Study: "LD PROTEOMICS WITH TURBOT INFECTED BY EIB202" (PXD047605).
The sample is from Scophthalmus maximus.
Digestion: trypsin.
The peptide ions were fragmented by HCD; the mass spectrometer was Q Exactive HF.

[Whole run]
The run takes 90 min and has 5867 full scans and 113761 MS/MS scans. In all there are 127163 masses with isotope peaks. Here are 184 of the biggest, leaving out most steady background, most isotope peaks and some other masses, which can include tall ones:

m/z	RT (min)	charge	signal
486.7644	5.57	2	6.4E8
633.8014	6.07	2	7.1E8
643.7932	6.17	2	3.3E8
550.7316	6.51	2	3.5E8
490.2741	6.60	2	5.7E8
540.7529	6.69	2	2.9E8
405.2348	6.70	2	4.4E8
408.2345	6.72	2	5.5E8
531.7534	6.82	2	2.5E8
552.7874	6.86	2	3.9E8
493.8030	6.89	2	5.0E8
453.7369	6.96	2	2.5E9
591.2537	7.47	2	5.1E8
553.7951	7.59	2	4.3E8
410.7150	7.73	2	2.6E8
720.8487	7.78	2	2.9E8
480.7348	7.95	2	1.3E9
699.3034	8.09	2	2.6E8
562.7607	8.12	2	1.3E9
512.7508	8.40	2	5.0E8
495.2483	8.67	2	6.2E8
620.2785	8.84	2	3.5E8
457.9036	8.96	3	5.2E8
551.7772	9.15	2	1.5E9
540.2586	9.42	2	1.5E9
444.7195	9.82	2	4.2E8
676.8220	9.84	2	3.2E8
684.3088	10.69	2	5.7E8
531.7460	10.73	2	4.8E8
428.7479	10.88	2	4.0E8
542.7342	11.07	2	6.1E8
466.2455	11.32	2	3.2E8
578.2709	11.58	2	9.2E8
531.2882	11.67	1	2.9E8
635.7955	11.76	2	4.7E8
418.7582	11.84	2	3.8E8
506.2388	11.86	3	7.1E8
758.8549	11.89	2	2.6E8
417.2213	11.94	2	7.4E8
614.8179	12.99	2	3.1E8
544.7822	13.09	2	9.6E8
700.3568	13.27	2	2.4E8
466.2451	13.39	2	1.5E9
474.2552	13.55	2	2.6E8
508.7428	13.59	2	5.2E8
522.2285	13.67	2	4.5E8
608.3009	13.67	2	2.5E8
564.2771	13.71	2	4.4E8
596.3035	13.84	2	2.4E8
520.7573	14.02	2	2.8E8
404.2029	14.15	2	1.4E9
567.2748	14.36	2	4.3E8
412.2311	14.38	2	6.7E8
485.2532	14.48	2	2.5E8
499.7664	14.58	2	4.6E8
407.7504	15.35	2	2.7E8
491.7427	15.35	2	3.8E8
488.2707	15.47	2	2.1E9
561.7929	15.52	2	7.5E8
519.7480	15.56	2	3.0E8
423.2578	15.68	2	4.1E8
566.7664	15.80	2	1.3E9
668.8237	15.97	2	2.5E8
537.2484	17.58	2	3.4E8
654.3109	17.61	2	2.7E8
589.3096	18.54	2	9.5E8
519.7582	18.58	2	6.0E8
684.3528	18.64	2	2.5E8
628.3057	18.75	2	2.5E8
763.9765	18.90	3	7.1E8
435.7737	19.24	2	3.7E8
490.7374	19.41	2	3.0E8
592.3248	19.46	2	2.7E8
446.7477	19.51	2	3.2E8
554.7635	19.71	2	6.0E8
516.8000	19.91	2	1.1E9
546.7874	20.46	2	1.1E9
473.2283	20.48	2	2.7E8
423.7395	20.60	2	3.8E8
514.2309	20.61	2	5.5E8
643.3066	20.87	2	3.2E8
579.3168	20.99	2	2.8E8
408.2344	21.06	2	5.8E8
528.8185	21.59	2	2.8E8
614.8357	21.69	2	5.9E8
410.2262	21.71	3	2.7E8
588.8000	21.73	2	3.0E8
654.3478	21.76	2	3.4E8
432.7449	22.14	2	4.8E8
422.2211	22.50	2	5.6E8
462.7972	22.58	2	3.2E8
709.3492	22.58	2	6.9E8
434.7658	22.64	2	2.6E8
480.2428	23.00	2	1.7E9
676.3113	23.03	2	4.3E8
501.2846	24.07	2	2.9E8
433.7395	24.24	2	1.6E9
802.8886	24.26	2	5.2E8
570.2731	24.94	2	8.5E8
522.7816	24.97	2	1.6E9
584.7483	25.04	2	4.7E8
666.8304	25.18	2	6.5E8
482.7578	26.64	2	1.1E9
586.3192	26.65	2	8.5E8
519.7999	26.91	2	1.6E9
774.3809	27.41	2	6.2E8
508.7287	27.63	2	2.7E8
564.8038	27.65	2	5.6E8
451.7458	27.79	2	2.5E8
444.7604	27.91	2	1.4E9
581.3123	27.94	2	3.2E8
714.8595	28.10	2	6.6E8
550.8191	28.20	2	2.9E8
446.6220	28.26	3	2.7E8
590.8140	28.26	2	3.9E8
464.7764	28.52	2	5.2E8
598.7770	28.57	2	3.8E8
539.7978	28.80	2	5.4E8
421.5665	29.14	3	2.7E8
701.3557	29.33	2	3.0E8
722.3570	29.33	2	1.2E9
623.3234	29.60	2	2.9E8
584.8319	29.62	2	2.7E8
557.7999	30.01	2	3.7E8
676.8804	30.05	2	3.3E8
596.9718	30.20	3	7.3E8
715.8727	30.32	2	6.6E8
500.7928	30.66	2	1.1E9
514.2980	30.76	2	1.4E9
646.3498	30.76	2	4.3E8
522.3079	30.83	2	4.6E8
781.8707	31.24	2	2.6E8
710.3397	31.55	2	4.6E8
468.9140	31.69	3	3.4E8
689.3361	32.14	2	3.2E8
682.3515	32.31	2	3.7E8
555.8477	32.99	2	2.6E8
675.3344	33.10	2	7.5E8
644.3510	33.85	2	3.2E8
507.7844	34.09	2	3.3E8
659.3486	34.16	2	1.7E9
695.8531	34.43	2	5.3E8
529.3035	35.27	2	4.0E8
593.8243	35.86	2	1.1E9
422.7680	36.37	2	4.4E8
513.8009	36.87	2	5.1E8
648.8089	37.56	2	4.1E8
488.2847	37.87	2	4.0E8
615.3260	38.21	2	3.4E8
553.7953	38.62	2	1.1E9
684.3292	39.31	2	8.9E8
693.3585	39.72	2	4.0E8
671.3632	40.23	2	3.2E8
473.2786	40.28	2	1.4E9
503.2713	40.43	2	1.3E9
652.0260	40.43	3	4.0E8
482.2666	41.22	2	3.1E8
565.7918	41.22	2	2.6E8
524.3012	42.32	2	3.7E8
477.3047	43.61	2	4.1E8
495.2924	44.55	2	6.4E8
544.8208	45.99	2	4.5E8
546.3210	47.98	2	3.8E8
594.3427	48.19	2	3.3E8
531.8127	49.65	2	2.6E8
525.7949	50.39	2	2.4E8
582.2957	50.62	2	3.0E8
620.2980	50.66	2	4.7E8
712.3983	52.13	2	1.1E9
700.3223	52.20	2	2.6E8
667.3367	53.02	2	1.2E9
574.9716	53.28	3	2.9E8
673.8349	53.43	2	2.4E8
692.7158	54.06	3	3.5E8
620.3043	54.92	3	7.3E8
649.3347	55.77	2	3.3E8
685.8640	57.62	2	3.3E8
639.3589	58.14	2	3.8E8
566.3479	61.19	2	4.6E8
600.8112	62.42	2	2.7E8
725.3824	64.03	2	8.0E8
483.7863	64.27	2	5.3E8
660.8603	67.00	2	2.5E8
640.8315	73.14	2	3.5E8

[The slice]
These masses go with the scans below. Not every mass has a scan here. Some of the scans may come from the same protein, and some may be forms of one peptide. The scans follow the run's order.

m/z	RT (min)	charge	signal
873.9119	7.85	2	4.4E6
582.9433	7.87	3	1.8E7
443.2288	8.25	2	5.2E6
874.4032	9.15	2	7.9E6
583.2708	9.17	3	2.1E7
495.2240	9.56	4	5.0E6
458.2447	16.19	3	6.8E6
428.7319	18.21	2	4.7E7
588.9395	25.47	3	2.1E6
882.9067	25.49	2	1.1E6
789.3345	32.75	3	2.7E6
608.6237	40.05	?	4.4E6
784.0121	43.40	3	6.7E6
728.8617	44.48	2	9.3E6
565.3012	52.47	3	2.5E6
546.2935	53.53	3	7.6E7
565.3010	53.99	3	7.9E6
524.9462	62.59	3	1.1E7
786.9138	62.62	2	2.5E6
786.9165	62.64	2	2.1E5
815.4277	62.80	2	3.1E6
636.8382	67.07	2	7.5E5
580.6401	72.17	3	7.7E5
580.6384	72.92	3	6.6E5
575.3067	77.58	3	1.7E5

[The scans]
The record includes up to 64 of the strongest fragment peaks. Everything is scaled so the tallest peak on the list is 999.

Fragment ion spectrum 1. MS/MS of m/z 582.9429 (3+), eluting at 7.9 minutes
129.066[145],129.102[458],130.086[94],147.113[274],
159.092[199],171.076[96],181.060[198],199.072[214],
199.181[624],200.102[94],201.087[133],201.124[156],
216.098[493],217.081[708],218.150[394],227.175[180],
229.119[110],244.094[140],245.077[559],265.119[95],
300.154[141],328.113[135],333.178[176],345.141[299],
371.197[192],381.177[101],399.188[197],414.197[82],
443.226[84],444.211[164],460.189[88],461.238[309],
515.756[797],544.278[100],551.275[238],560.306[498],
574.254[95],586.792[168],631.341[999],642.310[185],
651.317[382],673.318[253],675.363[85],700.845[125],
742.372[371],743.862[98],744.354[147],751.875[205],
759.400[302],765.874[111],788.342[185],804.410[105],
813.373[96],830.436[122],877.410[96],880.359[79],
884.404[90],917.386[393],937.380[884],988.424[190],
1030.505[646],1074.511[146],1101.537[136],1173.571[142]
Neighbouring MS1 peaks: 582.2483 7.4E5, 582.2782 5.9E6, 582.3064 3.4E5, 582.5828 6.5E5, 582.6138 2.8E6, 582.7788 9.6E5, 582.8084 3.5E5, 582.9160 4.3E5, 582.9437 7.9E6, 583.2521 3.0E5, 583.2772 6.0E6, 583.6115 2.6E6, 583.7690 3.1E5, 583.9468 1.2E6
Hits:
- DESNKVDEAQAVQDAK - 99%
Protein: Annexin (SMAX5B_003652, A0A2U9CHK5)
Fragment annotation: y1-18 (129.102) | y1-17 (130.086) | y1 (147.113) | int. AQ (200.102) | int. EA (201.087) | y2-17 (201.124) | int. QD-28 (216.098) | a2 (217.081) | y2 (218.150) | int. QD (244.094) | b2 (245.077) | y3 (333.178) | y7-18(2+) (371.197) | int. AVQD (414.197) | y4-18 (443.226) | y4-17 (444.211) | y4 (461.238) | y5 (560.306) | b5 (574.254) | y6 (631.341) | b6 (673.318) | y7-17 (742.372) | y14(2+) (751.875) | y7 (759.400) | b7 (788.342) | y8 (830.436) | b8 (917.386) | b9 (988.424) | y10 (1074.511) | y11 (1173.571)

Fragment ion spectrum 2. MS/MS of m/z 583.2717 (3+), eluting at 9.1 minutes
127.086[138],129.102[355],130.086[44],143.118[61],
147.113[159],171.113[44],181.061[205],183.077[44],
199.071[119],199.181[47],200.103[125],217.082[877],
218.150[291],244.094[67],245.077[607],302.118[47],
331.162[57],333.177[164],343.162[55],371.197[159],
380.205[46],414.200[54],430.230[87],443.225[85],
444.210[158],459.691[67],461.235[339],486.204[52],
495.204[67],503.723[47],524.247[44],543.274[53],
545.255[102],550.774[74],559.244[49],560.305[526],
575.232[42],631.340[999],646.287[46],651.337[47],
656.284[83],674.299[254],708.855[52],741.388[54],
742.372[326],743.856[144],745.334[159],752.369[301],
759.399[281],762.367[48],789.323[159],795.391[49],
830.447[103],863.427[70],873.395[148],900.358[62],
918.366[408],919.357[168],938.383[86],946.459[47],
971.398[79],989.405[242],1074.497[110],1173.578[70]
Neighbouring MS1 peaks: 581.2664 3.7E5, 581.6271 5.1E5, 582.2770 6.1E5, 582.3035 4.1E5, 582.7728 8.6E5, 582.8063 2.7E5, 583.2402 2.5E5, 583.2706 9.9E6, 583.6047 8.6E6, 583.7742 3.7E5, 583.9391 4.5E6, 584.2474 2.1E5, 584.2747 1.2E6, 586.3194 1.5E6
Hits:
- DESDKVDEAQAVQDAK - 99%
Protein: Annexin (SMAX5B_003652, A0A2U9CHK5) (or a close relative)
Fragment annotation: y1-18 (129.102) | y1-17 (130.086) | int. AV-28 (143.118) | y1 (147.113) | int. AV (171.113) | int. AQ (200.103) | a2 (217.082) | y2 (218.150) | int. QD (244.094) | b2 (245.077) | int. SDK (331.162) | y3 (333.177) | int. VQD (343.162) | y7-18(2+) (371.197) | y7(2+) (380.205) | int. AVQD (414.200) | int. SDKV (430.230) | y4-18 (443.225) | y4-17 (444.210) | b8(2+) (459.691) | y4 (461.235) | b9-18(2+) (486.204) | b9(2+) (495.204) | y5-17 (543.274) | y5 (560.305) | b5 (575.232) | y6 (631.340) | y12(2+) (651.337) | b6-18 (656.284) | b6 (674.299) | y13(2+) (708.855) | y7-18 (741.388) | y7-17 (742.372) | y14-17(2+) (743.856) | y14(2+) (752.369) | y7 (759.399) | b7 (789.323) | y8 (830.447) | b8-18 (900.358) | b8 (918.366) | b9-18 (971.398) | b9 (989.405) | y10 (1074.497) | y11 (1173.578)

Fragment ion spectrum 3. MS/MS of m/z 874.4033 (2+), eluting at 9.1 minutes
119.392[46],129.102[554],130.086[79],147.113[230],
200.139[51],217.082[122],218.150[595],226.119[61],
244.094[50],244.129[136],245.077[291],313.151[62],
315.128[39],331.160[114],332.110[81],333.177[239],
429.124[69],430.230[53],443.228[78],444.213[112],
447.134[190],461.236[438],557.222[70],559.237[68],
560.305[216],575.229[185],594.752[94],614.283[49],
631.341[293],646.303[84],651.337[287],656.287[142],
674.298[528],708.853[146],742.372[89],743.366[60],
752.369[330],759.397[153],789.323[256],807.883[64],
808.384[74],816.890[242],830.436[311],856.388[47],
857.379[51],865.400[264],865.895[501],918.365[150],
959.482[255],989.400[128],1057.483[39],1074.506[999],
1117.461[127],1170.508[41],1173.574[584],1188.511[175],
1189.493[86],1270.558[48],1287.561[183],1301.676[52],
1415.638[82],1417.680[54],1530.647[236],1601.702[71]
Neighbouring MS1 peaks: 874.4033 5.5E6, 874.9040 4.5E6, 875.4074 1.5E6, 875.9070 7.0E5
The same neutral mass as scan 2, in a different charge state and at about the same time. The peaks in common include scan 2's y6, y7, y8, y10, y11, y12(2+), y13(2+) and y14(2+).
Hits:
- DESDKVDEAQAVQDAK - 99%
Protein: Annexin (SMAX5B_003652, A0A2U9CHK5) (or a close relative)
Fragment annotation: y1-18 (129.102) | y1-17 (130.086) | y1 (147.113) | y2-18 (200.139) | a2 (217.082) | y2 (218.150) | int. QD (244.094) | int. DK (244.129) | b2 (245.077) | int. SDK-18 (313.151) | int. QDA (315.128) | int. SDK (331.160) | b3 (332.110) | y3 (333.177) | b4-18 (429.124) | int. SDKV (430.230) | y4-18 (443.228) | y4-17 (444.213) | b4 (447.134) | y4 (461.236) | b5-18 (557.222) | b10(2+) (559.237) | y5 (560.305) | b5 (575.229) | b11(2+) (594.752) | y6 (631.341) | a6 (646.303) | y12(2+) (651.337) | b6-18 (656.287) | b6 (674.298) | y13(2+) (708.853) | y7-17 (742.372) | y14-18(2+) (743.366) | y14(2+) (752.369) | y7 (759.397) | b7 (789.323) | y15-18(2+) (807.883) | y15-17(2+) (808.384) | y15(2+) (816.890) | y8 (830.436) | precursor-18(2+) (865.400) | precursor-17(2+) (865.895) | b8 (918.365) | y9 (959.482) | b9 (989.400) | y10-17 (1057.483) | y10 (1074.506) | b10 (1117.461) | y11 (1173.574) | b11 (1188.511) | b12-17 (1270.558) | b12 (1287.561) | y12 (1301.676) | b13 (1415.638) | b14 (1530.647) | b15 (1601.702)

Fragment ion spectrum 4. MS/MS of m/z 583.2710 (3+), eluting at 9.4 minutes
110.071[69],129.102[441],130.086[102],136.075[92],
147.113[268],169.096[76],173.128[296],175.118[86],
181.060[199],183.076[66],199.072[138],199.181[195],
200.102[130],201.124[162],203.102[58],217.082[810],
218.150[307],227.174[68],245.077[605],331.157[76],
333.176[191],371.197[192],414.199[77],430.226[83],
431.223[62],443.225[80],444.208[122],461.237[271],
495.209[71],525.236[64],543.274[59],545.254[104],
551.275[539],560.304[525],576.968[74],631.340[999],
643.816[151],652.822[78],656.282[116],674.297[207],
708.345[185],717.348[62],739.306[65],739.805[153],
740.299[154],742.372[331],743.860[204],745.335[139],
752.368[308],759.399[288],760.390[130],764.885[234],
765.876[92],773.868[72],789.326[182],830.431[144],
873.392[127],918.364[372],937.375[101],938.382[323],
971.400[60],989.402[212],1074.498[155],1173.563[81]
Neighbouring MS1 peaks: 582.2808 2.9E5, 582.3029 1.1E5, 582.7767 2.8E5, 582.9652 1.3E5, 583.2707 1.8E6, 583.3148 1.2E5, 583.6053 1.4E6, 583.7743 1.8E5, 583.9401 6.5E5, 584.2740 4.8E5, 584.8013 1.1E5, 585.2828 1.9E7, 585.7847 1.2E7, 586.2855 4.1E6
The same neutral mass as scan 3, at another charge and at about the same time. The peaks in common include that scan's y4, y5, y6, y7, y8, y10, y11 and y14(2+).
Hits:
- DESDKVDEAQAVQDAK - 99%
Protein: Annexin (SMAX5B_003652, A0A2U9CHK5) (or a close relative)
Fragment annotation: y1-18 (129.102) | y1-17 (130.086) | y1 (147.113) | int. AQ (200.102) | y2-17 (201.124) | a2 (217.082) | y2 (218.150) | b2 (245.077) | y3 (333.176) | y7-18(2+) (371.197) | int. AVQD (414.199) | int. SDKV (430.226) | y4-18 (443.225) | y4-17 (444.208) | y4 (461.237) | b9(2+) (495.209) | y5-17 (543.274) | y5 (560.304) | y6 (631.340) | b6-18 (656.282) | b6 (674.297) | y7-17 (742.372) | y14-17(2+) (743.860) | y14(2+) (752.368) | y7 (759.399) | b7 (789.326) | y8 (830.431) | b8 (918.364) | b9-18 (971.400) | b9 (989.402) | y10 (1074.498) | y11 (1173.563)

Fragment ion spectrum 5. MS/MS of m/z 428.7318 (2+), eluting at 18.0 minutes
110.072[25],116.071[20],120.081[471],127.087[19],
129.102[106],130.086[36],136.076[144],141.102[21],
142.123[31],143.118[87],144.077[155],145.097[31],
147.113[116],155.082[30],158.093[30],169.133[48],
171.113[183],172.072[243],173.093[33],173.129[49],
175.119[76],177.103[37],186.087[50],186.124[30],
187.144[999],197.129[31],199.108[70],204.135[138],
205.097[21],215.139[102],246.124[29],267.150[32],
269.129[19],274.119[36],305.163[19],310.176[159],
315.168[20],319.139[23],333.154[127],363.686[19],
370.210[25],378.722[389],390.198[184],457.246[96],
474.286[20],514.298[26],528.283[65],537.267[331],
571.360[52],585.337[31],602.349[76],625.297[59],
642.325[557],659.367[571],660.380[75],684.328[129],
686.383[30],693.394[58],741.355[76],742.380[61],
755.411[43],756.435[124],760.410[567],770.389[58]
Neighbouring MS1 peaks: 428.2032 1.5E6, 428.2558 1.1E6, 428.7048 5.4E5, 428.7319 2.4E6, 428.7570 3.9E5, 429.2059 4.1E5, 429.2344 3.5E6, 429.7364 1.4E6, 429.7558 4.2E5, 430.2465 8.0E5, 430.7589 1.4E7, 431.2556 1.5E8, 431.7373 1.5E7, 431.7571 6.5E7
Hits:
- TINAFYK - 99%
Protein: Annexin (SMAX5B_003652, A0A2U9CHK5)
Fragment annotation: immonium F (120.081) | y1-18 (129.102) | y1-17 (130.086) | immonium Y (136.076) | y1 (147.113) | a2 (187.144) | b2-18 (197.129) | b2 (215.139) | y2 (310.176) | int. NAF (333.154) | y3 (457.246) | y4 (528.283) | y5-17 (625.297) | y5 (642.325) | y6 (755.411)

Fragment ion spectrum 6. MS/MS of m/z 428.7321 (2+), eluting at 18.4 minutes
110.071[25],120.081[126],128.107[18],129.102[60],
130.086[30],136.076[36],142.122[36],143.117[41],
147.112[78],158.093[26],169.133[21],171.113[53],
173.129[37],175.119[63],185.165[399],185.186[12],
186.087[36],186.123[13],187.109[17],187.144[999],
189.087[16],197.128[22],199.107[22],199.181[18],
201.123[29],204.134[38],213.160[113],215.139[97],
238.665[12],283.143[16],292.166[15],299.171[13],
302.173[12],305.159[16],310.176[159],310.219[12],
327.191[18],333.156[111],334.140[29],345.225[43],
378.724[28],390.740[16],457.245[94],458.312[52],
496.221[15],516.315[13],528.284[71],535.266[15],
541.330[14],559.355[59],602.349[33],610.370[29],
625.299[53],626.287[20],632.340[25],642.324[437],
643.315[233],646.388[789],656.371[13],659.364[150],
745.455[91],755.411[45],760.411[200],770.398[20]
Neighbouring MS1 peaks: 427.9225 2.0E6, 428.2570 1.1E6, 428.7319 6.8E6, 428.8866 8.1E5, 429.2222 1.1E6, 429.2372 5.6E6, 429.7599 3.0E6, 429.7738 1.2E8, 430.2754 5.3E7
Same precursor as scan 5 and at about the same time. Recurring here: scan 5's b2, y1, y2, y3, y4, y5 and y6.
Hits:
- TINAFYK - 99%
Protein: Annexin (SMAX5B_003652, A0A2U9CHK5)
Fragment annotation: immonium F (120.081) | y1-18 (129.102) | y1-17 (130.086) | immonium Y (136.076) | y1 (147.112) | int. NA-28 (158.093) | int. NA (186.087) | a2 (187.144) | b2-18 (197.128) | b2 (215.139) | y2-18 (292.166) | int. INA (299.171) | y2 (310.176) | int. NAF (333.156) | y3 (457.245) | int. NAFY (496.221) | y4 (528.284) | y5-17 (625.299) | y5 (642.324) | y6 (755.411)

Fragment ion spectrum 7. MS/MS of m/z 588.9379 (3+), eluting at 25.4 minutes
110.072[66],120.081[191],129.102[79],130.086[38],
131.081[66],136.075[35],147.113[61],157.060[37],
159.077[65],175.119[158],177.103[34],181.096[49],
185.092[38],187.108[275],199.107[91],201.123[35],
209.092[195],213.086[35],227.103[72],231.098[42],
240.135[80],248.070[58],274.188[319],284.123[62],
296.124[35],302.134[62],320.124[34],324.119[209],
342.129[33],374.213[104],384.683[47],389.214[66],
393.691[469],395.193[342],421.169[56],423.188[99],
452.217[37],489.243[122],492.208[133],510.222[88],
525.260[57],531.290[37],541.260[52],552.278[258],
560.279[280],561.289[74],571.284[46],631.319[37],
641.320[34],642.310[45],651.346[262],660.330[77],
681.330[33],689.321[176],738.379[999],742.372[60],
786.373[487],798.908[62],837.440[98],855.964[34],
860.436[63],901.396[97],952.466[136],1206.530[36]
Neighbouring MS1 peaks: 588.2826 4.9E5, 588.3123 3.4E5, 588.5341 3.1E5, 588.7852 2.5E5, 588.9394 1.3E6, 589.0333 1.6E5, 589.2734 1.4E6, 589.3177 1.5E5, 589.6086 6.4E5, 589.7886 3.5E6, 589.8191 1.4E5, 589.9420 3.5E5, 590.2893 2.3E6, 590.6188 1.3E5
Hits:
- GTVTEATGFDPEADAQR - 99%
Protein: Annexin (SMAX5B_003652, A0A2U9CHK5)
Fragment annotation: immonium F (120.081) | a2 (131.081) | b2 (159.077) | y1 (175.119) | b3-18 (240.135) | int. TEA-18 (284.123) | int. TEA (302.134) | int. GFD (320.124) | y3 (374.213) | y7-18(2+) (384.683) | y7(2+) (393.691) | int. TGFD (421.169) | y4 (489.243) | b6-18 (541.260) | y5 (560.279) | b7-18 (642.310) | b7 (660.330) | y6 (689.321) | y7 (786.373) | y8 (901.396) | y11 (1206.530)
Probable second peptide in the scan: EPDVSVYDVR, charge 2, m/z 589.79; its peaks: b2 (227.103) | y2 (274.188) | b3 (342.129) | y3 (389.214) | y4 (552.278) | y5 (651.346) | y6 (738.379) | y7 (837.440)

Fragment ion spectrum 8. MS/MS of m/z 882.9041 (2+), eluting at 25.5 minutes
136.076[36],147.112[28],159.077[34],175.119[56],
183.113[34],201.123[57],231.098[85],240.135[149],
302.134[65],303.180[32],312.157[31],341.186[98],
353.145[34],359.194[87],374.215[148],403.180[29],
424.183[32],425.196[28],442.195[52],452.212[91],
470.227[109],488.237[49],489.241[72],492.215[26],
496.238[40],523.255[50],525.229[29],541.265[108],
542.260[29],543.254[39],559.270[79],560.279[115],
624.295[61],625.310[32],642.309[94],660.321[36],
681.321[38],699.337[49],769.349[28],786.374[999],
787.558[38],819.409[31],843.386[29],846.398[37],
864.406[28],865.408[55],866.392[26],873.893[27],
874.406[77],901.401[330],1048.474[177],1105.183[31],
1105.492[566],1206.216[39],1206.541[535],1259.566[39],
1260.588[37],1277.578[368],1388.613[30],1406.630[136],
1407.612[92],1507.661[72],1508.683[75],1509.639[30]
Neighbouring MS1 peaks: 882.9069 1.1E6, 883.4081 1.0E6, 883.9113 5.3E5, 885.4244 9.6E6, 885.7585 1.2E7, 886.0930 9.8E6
The same neutral mass as scan 7, in a different charge state and at about the same time. Shared peaks include scan 7's b7, y1, y3, y4, y5, y7, y8 and y11.
Hits:
- GTVTEATGFDPEADAQR - 99%
Protein: Annexin (SMAX5B_003652, A0A2U9CHK5)
Fragment annotation: b2 (159.077) | y1 (175.119) | int. TV-18 (183.113) | int. TV (201.123) | int. TE (231.098) | b3-18 (240.135) | int. TEA (302.134) | y2 (303.180) | b4-18 (341.186) | b4 (359.194) | y3 (374.215) | int. TEAT (403.180) | y8-18(2+) (442.195) | b5-18 (470.227) | b5 (488.237) | y4 (489.241) | b6-18 (541.265) | y5-17 (543.254) | b6 (559.270) | y5 (560.279) | b7-18 (642.309) | b7 (660.321) | b8-18 (699.337) | y7-17 (769.349) | y7 (786.374) | b9-18 (846.398) | b9 (864.406) | precursor-18(2+) (873.893) | y8 (901.401) | y9 (1048.474) | y10 (1105.492) | y11 (1206.541) | y12-18 (1259.566) | y12 (1277.578) | y13-18 (1388.613) | y13 (1406.630) | y14 (1507.661)

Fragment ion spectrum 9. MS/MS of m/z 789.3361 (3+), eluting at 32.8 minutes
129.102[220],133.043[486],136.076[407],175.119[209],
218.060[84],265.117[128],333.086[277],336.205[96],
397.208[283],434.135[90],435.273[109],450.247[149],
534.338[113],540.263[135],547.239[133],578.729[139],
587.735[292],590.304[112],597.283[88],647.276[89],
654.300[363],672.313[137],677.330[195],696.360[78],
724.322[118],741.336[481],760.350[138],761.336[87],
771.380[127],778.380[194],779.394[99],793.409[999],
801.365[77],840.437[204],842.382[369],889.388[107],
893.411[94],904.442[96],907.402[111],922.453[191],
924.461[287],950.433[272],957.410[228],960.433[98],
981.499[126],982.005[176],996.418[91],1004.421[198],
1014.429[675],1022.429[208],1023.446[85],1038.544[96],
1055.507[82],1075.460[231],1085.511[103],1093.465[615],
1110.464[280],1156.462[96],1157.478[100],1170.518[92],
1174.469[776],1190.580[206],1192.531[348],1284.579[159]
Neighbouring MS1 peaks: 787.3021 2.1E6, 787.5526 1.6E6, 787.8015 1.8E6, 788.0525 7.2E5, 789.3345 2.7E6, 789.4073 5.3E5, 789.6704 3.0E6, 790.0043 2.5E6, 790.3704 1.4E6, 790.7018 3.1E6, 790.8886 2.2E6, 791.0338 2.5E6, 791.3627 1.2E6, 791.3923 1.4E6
Hits:
- EYEKDLEDAVC[Carbamidomethyl]GDTSGM[Oxidation]FQR - 99%
Protein: Annexin (SMAX5B_003652, A0A2U9CHK5)
Fragment annotation: immonium C(cam) (133.043) | immonium Y (136.076) | y1 (175.119) | int. C[Carbamidomethyl]G (218.060) | a2 (265.117) | int. C[Carbamidomethyl]GD (333.086) | int. C[Carbamidomethyl]GDT (434.135) | y3 (450.247) | b9(2+) (547.239) | y10-18(2+) (578.729) | y10(2+) (587.735) | y5-64 (590.304) | y4 (597.283) | b5-18 (647.276) | y5 (654.300) | y6 (741.336) | b6-18 (760.350) | b6-17 (761.336) | y7-64 (778.380) | y7 (842.382) | b7-18 (889.388) | y8-64 (893.411) | b7 (907.402) | y9-64 (950.433) | y8 (957.410) | y9-18 (996.418) | b8-18 (1004.421) | y9 (1014.429) | b8 (1022.429) | b9-18 (1075.460) | b9 (1093.465) | y19-17(2+) (1110.464) | y10-18 (1156.462) | y10 (1174.469) | b10 (1192.531)

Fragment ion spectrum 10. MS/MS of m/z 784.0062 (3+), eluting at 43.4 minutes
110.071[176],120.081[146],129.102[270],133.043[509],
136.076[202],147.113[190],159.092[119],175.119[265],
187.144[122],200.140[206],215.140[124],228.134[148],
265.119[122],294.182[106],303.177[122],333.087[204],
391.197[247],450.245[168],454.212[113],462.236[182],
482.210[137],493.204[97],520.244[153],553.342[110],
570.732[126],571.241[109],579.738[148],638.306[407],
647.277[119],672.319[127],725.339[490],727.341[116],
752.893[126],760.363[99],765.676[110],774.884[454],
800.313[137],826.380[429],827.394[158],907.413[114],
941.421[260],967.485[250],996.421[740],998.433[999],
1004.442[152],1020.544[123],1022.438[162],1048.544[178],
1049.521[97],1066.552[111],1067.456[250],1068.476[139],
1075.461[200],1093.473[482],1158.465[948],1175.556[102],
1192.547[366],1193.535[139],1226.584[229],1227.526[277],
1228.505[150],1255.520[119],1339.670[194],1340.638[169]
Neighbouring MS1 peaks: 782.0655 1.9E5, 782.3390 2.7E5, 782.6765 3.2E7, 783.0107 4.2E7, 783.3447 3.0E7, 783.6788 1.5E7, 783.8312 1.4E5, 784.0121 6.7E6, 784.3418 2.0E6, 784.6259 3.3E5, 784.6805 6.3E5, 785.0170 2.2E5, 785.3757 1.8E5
Against scan 9, the neutral mass is about 15.99 Da lighter. Shared peaks include that scan's b7, b8, b9, b10, y1 and y3. Moved by the same mass: that scan's y5 to 638.306, y6 to 725.339, y7 to 826.380, y8 to 941.421, y9 to 998.433.
Hits:
- EYEKDLEDAVC[Carbamidomethyl]GDTSGMFQR - 99%
Protein: Annexin (SMAX5B_003652, A0A2U9CHK5)
Fragment annotation: immonium F (120.081) | immonium C(cam) (133.043) | immonium Y (136.076) | y1 (175.119) | a2 (265.119) | y2 (303.177) | int. C[Carbamidomethyl]GD (333.087) | y3 (450.245) | b7(2+) (454.212) | y10-18(2+) (570.732) | y10(2+) (579.738) | y5 (638.306) | b5-18 (647.277) | y6 (725.339) | b6-18 (760.363) | y7 (826.380) | b7 (907.413) | y8 (941.421) | y9 (998.433) | b8 (1022.438) | b9-18 (1075.461) | b9 (1093.473) | y10 (1158.465) | b10 (1192.547)

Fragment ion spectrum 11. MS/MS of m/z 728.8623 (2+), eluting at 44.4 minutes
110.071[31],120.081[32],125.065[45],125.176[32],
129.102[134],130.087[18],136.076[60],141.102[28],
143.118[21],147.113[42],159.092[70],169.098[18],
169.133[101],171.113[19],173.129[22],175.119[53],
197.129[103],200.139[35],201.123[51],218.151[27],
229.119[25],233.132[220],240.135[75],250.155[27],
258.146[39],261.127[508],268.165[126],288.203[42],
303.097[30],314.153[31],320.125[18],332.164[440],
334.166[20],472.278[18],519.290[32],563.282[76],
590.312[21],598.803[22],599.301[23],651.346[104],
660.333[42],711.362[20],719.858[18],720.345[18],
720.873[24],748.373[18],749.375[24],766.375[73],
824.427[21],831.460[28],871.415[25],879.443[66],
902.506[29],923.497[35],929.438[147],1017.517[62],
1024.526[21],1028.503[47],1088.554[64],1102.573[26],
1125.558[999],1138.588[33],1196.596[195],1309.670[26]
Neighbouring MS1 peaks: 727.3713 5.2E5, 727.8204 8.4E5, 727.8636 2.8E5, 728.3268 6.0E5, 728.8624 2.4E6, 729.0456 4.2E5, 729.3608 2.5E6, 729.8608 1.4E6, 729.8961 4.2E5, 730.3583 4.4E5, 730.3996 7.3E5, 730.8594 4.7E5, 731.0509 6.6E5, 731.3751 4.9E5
Hits:
- M[Oxidation]LAPVYDAYELR - 99%
Protein: Annexin (SMAX5B_003652, A0A2U9CHK5)
Fragment annotation: immonium Y (136.076) | int. AP-28 (141.102) | int. AP (169.098) | y1 (175.119) | b2-64 (197.129) | a2 (233.132) | b2 (261.127) | b3-64 (268.165) | y2 (288.203) | b3-18 (314.153) | b3 (332.164) | y9(2+) (563.282) | y10(2+) (598.803) | y10(2+) iso1 (599.301) | y5 (651.346) | precursor-18(2+) (719.858) | precursor-17(2+) (720.345) | y6 (766.375) | y7 (929.438) | y8 (1028.503) | y9 (1125.558) | y10 (1196.596) | y11 (1309.670)

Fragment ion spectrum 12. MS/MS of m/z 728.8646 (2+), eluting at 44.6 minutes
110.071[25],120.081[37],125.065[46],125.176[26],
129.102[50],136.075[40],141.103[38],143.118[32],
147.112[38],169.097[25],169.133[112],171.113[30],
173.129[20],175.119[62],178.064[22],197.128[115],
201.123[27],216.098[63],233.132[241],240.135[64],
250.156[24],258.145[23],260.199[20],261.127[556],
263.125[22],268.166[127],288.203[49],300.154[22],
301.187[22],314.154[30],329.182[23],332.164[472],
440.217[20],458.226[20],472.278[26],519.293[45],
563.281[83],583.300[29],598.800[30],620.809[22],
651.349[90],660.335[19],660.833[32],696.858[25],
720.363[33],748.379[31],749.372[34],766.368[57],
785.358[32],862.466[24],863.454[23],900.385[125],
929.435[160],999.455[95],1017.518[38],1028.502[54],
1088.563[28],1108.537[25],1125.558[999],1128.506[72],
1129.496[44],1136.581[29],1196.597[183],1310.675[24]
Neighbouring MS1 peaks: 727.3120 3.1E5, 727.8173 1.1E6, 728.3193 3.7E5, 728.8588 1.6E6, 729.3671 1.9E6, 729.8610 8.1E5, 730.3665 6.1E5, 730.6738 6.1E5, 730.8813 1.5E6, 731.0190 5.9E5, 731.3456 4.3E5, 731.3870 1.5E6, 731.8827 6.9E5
Same precursor as scan 11 and at about the same time. The peaks in common include that scan's y5, y6, y7, y8, y9, y9(2+), y10 and y10(2+).
Hits:
- M[Oxidation]LAPVYDAYELR - 99%
Protein: Annexin (SMAX5B_003652, A0A2U9CHK5)
Fragment annotation: immonium Y (136.075) | int. AP-28 (141.103) | int. AP (169.097) | y1 (175.119) | b2-64 (197.128) | a2 (233.132) | b2 (261.127) | b3-64 (268.166) | y2 (288.203) | b3-18 (314.154) | b3 (332.164) | y9(2+) (563.281) | y10(2+) (598.800) | y5 (651.349) | precursor-64(2+) (696.858) | y6 (766.368) | y7 (929.435) | y8 (1028.502) | y9-17 (1108.537) | y9 (1125.558) | y10 (1196.597)

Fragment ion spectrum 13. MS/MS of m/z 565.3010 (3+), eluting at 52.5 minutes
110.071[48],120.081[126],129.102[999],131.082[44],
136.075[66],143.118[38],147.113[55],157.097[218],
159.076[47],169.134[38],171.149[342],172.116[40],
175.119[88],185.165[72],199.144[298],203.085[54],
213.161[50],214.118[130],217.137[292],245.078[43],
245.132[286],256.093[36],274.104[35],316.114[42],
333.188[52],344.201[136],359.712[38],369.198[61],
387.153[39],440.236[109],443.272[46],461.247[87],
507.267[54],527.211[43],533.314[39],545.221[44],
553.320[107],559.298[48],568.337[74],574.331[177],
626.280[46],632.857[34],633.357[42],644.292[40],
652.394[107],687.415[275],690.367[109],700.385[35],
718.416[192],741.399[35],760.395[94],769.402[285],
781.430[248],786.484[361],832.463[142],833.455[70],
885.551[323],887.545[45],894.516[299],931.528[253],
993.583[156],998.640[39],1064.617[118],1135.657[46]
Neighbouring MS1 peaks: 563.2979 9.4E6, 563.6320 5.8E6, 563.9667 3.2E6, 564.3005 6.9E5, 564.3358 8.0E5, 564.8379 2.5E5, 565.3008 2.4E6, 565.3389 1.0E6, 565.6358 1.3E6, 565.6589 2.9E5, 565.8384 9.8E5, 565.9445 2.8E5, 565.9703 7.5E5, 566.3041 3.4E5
Hits:
- GVGTDEAAVIEVLAH[Carbamidomethyl]R - 90%
Protein: Annexin (SMAX5B_003652, A0A2U9CHK5)
Fragment annotation: immonium H (110.071) | a2 (129.102) | int. GT-28 (131.082) | b2 (157.097) | int. GT (159.076) | y1 (175.119) | int. VI-28 (185.165) | int. VI (213.161) | b3 (214.118) | int. DE (245.078) | int. GTD-18 (256.093) | int. GTD (274.104) | int. DEA (316.114) | y2 (369.198) | int. DEAA (387.153) | y3 (440.236) | y4 (553.320) | precursor-18(3+) (559.298) | y10(2+) (568.337) | y11(2+) (632.857) | y11(2+) iso1 (633.357) | y5 (652.394) | y12(2+) (690.367) | b15(2+) (760.395) | y14(2+) (769.402) | y6 (781.430) | y7 (894.516) | y8 (993.583) | y9 (1064.617) | y10 (1135.657)

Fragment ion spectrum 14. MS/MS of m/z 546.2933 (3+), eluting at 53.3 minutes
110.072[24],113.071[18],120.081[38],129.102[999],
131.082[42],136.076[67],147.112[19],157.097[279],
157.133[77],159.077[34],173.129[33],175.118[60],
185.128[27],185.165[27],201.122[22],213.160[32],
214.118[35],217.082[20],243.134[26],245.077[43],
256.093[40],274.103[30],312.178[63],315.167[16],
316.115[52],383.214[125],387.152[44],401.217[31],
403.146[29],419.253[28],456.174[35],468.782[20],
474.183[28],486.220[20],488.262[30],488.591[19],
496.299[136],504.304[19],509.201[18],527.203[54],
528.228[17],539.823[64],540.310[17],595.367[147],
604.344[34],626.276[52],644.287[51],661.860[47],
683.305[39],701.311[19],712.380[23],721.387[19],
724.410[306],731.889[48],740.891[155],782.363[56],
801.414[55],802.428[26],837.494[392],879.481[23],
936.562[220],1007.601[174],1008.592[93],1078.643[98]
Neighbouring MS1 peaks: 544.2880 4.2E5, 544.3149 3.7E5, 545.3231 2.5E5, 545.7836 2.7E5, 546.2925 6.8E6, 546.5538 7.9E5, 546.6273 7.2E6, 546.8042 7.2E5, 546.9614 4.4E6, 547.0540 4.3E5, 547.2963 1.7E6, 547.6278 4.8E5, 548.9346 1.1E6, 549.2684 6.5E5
Relative to scan 13, the neutral mass is about 57.02 Da lighter. Shared peaks include scan 13's b2, b3 and y1. Moved by the same mass: that scan's y2 to 312.178, y3 to 383.214, y4 to 496.299, y5 to 595.367, y6 to 724.410.
Hits:
- GVGTDEAAVIEVLAHR - 99%
Protein: Annexin (SMAX5B_003652, A0A2U9CHK5)
Fragment annotation: immonium H (110.072) | a2 (129.102) | int. GT-28 (131.082) | b2 (157.097) | int. LA-28 (157.133) | int. GT (159.077) | y1 (175.118) | int. LA (185.128) | int. VI-28 (185.165) | int. VI (213.160) | b3 (214.118) | int. TD (217.082) | int. IE (243.134) | int. DE (245.077) | int. GTD-18 (256.093) | int. GTD (274.103) | y2 (312.178) | b4 (315.167) | int. DEA (316.115) | y3 (383.214) | int. DEAA (387.152) | int. GTDE (403.146) | y7(2+) (419.253) | y8(2+) (468.782) | y4 (496.299) | y9(2+) (504.304) | y10(2+) (539.823) | y5 (595.367) | y11(2+) (604.344) | y12(2+) (661.860) | b8-18 (683.305) | b8 (701.311) | y13(2+) (712.380) | y6 (724.410) | y14(2+) (740.891) | b9-18 (782.363) | y7 (837.494) | y8 (936.562) | y9 (1007.601) | y10 (1078.643)

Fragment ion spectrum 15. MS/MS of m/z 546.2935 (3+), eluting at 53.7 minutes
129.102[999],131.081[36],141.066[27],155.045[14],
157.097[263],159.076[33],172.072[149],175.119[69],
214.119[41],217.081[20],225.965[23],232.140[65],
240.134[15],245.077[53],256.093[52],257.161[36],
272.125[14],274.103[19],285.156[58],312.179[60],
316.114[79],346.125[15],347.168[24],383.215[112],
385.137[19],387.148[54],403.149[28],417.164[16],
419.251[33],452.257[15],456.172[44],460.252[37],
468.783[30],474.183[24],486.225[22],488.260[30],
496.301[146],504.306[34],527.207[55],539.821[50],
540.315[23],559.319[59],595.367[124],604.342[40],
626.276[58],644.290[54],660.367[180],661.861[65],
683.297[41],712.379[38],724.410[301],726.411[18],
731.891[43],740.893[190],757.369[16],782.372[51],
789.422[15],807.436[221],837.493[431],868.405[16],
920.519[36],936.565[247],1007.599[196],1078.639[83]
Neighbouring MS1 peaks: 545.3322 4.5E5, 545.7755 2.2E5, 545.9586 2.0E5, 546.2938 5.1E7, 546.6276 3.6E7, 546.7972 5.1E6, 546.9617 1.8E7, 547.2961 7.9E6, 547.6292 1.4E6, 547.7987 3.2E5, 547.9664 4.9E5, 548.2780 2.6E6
Same precursor as scan 14 and at about the same time. The peaks in common include that scan's y9, y9(2+), y10, y10(2+), y11(2+), y12(2+), y13(2+) and y14(2+).
Hits:
- GVGTDEAAVIEVLAHR - 99%
Protein: Annexin (SMAX5B_003652, A0A2U9CHK5)
Fragment annotation: a2 (129.102) | int. GT-28 (131.081) | int. GT-18 (141.066) | b2 (157.097) | int. GT (159.076) | y1 (175.119) | b3 (214.119) | int. TD (217.081) | int. DE (245.077) | int. GTD-18 (256.093) | int. EAA (272.125) | int. GTD (274.103) | y2 (312.179) | int. DEA (316.114) | int. TDE (346.125) | y3 (383.215) | int. DEAA (387.148) | int. GTDE (403.149) | int. TDEA (417.164) | y7(2+) (419.251) | y8(2+) (468.783) | y4 (496.301) | y9(2+) (504.306) | y10(2+) (539.821) | y5 (595.367) | y11(2+) (604.342) | y12(2+) (661.861) | b8-18 (683.297) | y13(2+) (712.379) | y6 (724.410) | y14(2+) (740.893) | b9-18 (782.372) | y7 (837.493) | y8 (936.565) | y9 (1007.599) | y10 (1078.639)

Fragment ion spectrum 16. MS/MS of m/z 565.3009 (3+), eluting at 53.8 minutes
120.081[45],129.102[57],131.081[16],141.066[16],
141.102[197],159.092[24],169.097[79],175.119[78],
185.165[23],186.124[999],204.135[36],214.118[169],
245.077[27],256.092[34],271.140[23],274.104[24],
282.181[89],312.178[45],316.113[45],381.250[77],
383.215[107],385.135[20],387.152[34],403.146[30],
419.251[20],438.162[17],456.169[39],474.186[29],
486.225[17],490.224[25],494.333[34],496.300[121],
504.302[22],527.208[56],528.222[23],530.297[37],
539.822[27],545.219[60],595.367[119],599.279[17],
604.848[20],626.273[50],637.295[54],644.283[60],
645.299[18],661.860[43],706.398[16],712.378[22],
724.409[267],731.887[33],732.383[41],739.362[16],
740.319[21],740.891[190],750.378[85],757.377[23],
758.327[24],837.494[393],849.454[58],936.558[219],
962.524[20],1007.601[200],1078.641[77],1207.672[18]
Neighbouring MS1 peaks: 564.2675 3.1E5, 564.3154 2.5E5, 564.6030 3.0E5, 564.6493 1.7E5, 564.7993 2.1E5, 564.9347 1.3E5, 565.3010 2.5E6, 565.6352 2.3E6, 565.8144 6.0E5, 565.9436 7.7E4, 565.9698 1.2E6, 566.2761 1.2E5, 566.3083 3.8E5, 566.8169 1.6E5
Against scan 15, the neutral mass is about 57.02 Da heavier. Recurring here: scan 15's y8, y9, y9(2+), y10, y10(2+), y12(2+), y13(2+) and y14(2+). Moved by the same mass: scan 15's b2 to 214.118, b3 to 271.140.
Hits:
- [Carbamidomethyl]-GVGTDEAAVIEVLAHR - 65%
Protein: Annexin (SMAX5B_003652, A0A2U9CHK5), if the peptide is right
Fragment annotation: y1 (175.119) | a2 (186.124) | b2 (214.118) | int. DE (245.077) | int. GTD-18 (256.092) | b3 (271.140) | int. GTD (274.104) | y2 (312.178) | int. DEA (316.113) | y3 (383.215) | int. DEAA (387.152) | int. GTDE (403.146) | y7(2+) (419.251) | y4 (496.300) | y9(2+) (504.302) | y10(2+) (539.822) | y5 (595.367) | y12(2+) (661.860) | y6-18 (706.398) | y13(2+) (712.378) | y6 (724.409) | y14-18(2+) (731.887) | y14-17(2+) (732.383) | b8-18 (740.319) | y14(2+) (740.891) | b8 (758.327) | y7 (837.494) | y8 (936.558) | y9 (1007.601) | y10 (1078.641) | y11 (1207.672)

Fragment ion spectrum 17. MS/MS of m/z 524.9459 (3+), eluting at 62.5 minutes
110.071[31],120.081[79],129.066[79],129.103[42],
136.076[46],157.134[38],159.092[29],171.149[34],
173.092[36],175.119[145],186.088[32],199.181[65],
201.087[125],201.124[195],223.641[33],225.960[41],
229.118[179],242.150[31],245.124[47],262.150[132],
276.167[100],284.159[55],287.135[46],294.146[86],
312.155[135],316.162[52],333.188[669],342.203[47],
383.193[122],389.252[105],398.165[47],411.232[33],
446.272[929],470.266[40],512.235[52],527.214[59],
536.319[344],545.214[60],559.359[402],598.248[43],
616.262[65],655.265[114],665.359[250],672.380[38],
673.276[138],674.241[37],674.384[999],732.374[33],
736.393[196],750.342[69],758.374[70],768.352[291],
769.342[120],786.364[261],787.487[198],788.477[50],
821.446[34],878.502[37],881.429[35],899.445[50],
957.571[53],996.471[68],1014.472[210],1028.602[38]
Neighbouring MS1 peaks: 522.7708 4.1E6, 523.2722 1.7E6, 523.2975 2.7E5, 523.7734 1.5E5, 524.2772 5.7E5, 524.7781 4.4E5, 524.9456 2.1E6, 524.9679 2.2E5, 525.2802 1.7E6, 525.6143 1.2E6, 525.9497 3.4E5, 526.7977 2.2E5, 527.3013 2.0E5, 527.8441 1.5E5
Hits:
- GAGTEEAGLIDILASR - 99%
Protein: Annexin (SMAX5B_003652, A0A2U9CHK5)
Fragment annotation: b2 (129.066) | int. EA-28 (173.092) | y1 (175.119) | b3 (186.088) | int. EA (201.087) | int. ID-28 (201.124) | y4(2+) (223.641) | int. ID (229.118) | int. AGL (242.150) | y2-17 (245.124) | y2 (262.150) | b4 (287.135) | y3-17 (316.162) | y3 (333.188) | int. LID (342.203) | b5-18 (398.165) | y4 (446.272) | b6-18 (527.214) | b6 (545.214) | y5 (559.359) | b7-18 (598.248) | b7 (616.262) | b8-18 (655.265) | b8 (673.276) | y6 (674.384) | b9-18 (768.352) | b9 (786.364) | b10-18 (881.429) | b10 (899.445) | y9 (957.571) | b11-18 (996.471) | b11 (1014.472) | y10 (1028.602)

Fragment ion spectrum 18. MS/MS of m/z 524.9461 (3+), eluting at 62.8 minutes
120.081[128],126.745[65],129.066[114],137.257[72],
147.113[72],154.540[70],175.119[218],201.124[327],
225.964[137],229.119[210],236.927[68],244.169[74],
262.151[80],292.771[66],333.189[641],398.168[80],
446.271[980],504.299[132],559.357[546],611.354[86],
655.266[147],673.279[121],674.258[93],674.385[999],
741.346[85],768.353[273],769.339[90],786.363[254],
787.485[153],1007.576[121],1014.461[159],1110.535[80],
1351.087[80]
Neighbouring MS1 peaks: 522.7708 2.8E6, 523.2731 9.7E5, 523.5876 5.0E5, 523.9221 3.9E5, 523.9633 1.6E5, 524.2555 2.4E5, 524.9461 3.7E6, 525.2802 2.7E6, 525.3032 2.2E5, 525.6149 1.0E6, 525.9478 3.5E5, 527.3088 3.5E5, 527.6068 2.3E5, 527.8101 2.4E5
Same precursor as scan 17 and at about the same time. Recurring here: scan 17's b8, b9, y1, y2, y3, y4, y5 and y6.
Hits:
- GAGTEEAGLIDILASR - 99%
Protein: Annexin (SMAX5B_003652, A0A2U9CHK5)
Fragment annotation: b2 (129.066) | y1 (175.119) | int. ID-28 (201.124) | int. ID (229.119) | y2 (262.151) | y3 (333.189) | b5-18 (398.168) | y4 (446.271) | y5 (559.357) | b8-18 (655.266) | b8 (673.279) | y6 (674.385) | b9-18 (768.353) | b9 (786.363)

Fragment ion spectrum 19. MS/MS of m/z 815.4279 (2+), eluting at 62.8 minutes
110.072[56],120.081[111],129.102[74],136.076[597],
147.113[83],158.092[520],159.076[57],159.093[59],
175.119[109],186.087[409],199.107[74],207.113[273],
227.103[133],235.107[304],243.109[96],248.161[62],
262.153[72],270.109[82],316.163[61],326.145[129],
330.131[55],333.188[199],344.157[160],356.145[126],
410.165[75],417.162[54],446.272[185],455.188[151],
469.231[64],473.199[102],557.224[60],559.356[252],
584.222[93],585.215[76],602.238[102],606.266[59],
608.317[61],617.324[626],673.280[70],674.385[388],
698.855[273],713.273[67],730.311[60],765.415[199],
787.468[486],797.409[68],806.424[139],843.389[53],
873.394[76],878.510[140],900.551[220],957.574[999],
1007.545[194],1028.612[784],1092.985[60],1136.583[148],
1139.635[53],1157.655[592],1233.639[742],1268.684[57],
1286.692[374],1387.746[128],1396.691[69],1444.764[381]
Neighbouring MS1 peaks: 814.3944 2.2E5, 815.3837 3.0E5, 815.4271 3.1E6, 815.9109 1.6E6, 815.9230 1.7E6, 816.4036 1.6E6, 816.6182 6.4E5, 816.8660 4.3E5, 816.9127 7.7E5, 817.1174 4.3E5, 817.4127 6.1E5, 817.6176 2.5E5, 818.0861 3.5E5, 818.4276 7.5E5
Compared with scan 18, the neutral mass is about 57.02 Da heavier. Recurring here: that scan's y1, y2, y3, y4, y5 and y6. Shifted by that mass: scan 18's b2 to 186.087, b9 to 843.389.
Hits:
- [Carbamidomethyl]-GAGTEEAGLIDILASR - 65%
Protein: Annexin (SMAX5B_003652, A0A2U9CHK5), if the peptide is right
Fragment annotation: a2 (158.092) | int. GT (159.076) | y1 (175.119) | b2 (186.087) | b3 (243.109) | y2 (262.153) | y3-17 (316.163) | b4-18 (326.145) | int. EEA (330.131) | y3 (333.188) | b4 (344.157) | int. GTEE (417.162) | y4 (446.272) | b5-18 (455.188) | b5 (473.199) | y5 (559.356) | b6 (602.238) | b7 (673.280) | y6 (674.385) | y7 (787.468) | precursor-18(2+) (806.424) | b9 (843.389) | y8 (900.551) | y9 (957.574) | y10 (1028.612) | y11-18 (1139.635) | y11 (1157.655) | y12-18 (1268.684) | y12 (1286.692) | y13 (1387.746) | y14 (1444.764)

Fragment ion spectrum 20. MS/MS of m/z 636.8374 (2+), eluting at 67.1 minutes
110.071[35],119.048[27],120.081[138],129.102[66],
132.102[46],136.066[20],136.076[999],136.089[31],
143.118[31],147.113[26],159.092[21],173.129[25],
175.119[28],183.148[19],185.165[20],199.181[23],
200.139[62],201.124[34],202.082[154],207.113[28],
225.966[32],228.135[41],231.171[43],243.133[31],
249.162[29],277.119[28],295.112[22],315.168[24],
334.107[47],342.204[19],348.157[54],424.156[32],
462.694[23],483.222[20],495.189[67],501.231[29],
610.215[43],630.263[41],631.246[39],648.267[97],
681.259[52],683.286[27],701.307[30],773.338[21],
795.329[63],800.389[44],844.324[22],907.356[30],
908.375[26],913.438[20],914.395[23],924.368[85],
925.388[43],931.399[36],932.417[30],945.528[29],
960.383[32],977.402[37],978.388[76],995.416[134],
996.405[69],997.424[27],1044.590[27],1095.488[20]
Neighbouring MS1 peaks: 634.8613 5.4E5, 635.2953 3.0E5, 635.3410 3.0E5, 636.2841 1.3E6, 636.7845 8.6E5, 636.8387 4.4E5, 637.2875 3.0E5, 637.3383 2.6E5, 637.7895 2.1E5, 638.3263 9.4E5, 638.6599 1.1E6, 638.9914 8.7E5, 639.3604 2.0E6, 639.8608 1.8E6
Against scan 14, this peptide measures about 364.20 Da lighter. The peaks in common include that scan's b4 and b8. Moved by the same mass: that scan's y4 to 132.102 (y1 here), y5 to 231.171 (y2 here).
Hits:
- GVGTDEAAVIEVL - 80%
Protein: Annexin (SMAX5B_003652, A0A2U9CHK5), if the peptide is right
Fragment annotation: a2 (129.102) | y1 (132.102) | y2 (231.171) | b4 (315.168) | y3-18 (342.204) | b7 (630.263) | b8-18 (683.286) | b8 (701.307) | b9 (800.389)

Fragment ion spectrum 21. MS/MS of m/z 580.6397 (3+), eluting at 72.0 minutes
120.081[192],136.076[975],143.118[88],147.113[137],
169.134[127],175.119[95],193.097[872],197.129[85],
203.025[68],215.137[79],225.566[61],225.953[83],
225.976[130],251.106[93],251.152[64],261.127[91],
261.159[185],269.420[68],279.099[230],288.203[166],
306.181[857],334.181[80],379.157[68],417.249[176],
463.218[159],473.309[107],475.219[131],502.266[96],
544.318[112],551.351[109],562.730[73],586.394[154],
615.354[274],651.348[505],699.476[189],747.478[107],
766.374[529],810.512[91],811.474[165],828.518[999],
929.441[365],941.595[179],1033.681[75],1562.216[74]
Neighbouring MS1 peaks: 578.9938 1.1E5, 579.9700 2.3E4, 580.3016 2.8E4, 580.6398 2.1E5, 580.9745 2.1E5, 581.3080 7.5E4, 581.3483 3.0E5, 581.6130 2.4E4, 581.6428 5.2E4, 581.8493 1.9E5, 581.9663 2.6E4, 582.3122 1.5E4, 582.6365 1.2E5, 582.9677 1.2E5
Compared with scan 12, the neutral mass is about 283.18 Da heavier. Recurring here: scan 12's y1, y2, y5, y6 and y7. Shifted by that mass: scan 12's b2 to 544.318 (b5 here), b3 to 615.354 (b6 here).
Hits:
- GLLM[Oxidation]LAPVYDAYELR - 99%
Protein: Annexin (SMAX5B_003652, A0A2U9CHK5)
Fragment annotation: immonium Y (136.076) | a2 (143.118) | y1 (175.119) | y2 (288.203) | y3 (417.249) | int. PVYD (475.219) | b5 (544.318) | b6 (615.354) | y5 (651.348) | b8-64 (747.478) | y6 (766.374) | b8 (811.474) | y7 (929.441)

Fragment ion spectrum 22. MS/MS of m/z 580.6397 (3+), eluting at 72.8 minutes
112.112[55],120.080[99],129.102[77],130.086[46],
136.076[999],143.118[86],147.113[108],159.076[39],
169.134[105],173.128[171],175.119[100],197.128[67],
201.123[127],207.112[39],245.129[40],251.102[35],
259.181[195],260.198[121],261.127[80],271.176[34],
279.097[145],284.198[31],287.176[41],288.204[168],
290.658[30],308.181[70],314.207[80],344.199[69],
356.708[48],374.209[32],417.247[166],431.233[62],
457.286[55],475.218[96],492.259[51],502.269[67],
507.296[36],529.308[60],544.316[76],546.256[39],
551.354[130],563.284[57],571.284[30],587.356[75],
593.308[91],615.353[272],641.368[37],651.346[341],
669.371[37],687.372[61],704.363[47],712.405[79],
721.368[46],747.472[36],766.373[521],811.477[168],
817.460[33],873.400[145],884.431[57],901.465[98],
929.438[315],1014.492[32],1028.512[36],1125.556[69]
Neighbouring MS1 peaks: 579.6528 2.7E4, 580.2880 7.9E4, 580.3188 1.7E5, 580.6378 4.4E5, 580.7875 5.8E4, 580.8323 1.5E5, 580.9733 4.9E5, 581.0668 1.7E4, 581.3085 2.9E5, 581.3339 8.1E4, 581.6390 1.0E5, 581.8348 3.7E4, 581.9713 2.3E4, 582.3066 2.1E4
The same precursor as scan 21. The peaks in common include that scan's b6, b8, y1, y2, y3, y5, y6 and y7.
Hits:
- GLLM[Oxidation]LAPVYDAYELR - 99%
Protein: Annexin (SMAX5B_003652, A0A2U9CHK5)
Fragment annotation: immonium Y (136.076) | a2 (143.118) | int. PV-28 (169.134) | y1 (175.119) | int. PV (197.128) | int. YD-28 (251.102) | int. LM[Oxidation] (261.127) | y2-17 (271.176) | int. YD (279.097) | b3 (284.198) | y2 (288.204) | y4(2+) (290.658) | int. LLM[Oxidation] (374.209) | y3 (417.247) | b4 (431.233) | int. PVYD (475.218) | b5 (544.316) | int. PVYDA (546.256) | b6-64 (551.354) | y9(2+) (563.284) | a6 (587.356) | b6 (615.353) | y5 (651.346) | b7 (712.405) | b8-64 (747.472) | y6 (766.373) | b8 (811.477) | y7 (929.438) | y8 (1028.512) | y9 (1125.556)

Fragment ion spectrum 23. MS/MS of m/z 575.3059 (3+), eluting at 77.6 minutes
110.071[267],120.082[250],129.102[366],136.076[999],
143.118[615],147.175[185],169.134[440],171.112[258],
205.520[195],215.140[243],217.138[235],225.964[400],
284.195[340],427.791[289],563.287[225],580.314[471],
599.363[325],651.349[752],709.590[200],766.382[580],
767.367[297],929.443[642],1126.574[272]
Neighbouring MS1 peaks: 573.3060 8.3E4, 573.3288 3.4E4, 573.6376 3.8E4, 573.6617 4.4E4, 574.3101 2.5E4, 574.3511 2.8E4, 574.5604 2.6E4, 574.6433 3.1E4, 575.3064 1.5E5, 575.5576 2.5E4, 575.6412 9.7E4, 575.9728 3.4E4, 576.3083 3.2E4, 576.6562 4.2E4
Compared with scan 21, the neutral mass is about 16.00 Da lighter. Recurring here: scan 21's y5, y6 and y7. Moved by the same mass: that scan's b6 to 599.363.
Hits:
- GLLMLAPVYDAYELR - 99%
Protein: Annexin (SMAX5B_003652, A0A2U9CHK5)
Fragment annotation: immonium Y (136.076) | a2 (143.118) | b2 (171.112) | b3 (284.195) | y9(2+) (563.287) | y4 (580.314) | b6 (599.363) | y5 (651.349) | y6 (766.382) | y7 (929.443)

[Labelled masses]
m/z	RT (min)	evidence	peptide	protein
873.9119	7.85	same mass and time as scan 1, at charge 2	DESNKVDEAQAVQDAK	Annexin (A0A2U9CHK5)
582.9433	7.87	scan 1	DESNKVDEAQAVQDAK	Annexin (A0A2U9CHK5)
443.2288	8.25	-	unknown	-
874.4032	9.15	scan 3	DESDKVDEAQAVQDAK	Annexin (A0A2U9CHK5) (or a close relative)
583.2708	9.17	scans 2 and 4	DESDKVDEAQAVQDAK	Annexin (A0A2U9CHK5) (or a close relative)
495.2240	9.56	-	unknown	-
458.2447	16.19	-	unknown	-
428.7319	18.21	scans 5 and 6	TINAFYK	Annexin (A0A2U9CHK5)
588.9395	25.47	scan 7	GTVTEATGFDPEADAQR	Annexin (A0A2U9CHK5)
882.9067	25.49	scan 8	GTVTEATGFDPEADAQR	Annexin (A0A2U9CHK5)
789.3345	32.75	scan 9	EYEKDLEDAVC[Carbamidomethyl]GDTSGM[Oxidation]FQR	Annexin (A0A2U9CHK5)
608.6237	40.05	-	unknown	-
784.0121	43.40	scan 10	EYEKDLEDAVC[Carbamidomethyl]GDTSGMFQR	Annexin (A0A2U9CHK5)
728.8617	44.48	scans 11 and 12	M[Oxidation]LAPVYDAYELR	Annexin (A0A2U9CHK5)
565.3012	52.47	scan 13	GVGTDEAAVIEVLAH[Carbamidomethyl]R	Annexin (A0A2U9CHK5)
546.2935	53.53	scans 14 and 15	GVGTDEAAVIEVLAHR	Annexin (A0A2U9CHK5)
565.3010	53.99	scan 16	[Carbamidomethyl]-GVGTDEAAVIEVLAHR (uncertain)	Annexin (A0A2U9CHK5), if the peptide is right
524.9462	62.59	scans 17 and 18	GAGTEEAGLIDILASR	Annexin (A0A2U9CHK5)
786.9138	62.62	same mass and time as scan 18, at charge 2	GAGTEEAGLIDILASR	Annexin (A0A2U9CHK5)
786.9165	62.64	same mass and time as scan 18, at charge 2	GAGTEEAGLIDILASR	Annexin (A0A2U9CHK5)
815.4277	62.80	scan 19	[Carbamidomethyl]-GAGTEEAGLIDILASR (uncertain)	Annexin (A0A2U9CHK5), if the peptide is right
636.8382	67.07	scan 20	GVGTDEAAVIEVL (uncertain)	Annexin (A0A2U9CHK5), if the peptide is right
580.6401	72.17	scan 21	GLLM[Oxidation]LAPVYDAYELR	Annexin (A0A2U9CHK5)
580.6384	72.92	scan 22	GLLM[Oxidation]LAPVYDAYELR	Annexin (A0A2U9CHK5)
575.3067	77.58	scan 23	GLLMLAPVYDAYELR	Annexin (A0A2U9CHK5)

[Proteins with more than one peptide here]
- Scans 1, 2, 3, 4, 5, 6, 7, 8, 9, 10, 11, 12, 13, 14, 15, 17, 18, 21, 22 and 23: 9 peptides of Annexin (SMAX5B_003652, A0A2U9CHK5). These scans cover residues 8-24, 31-46, 84-98, 103-118, 125-131, 133-152 and 163-178 of its 320 residues. 1 of the peptides could also come from a close relative. Scans 16, 19 and 20 may belong here too.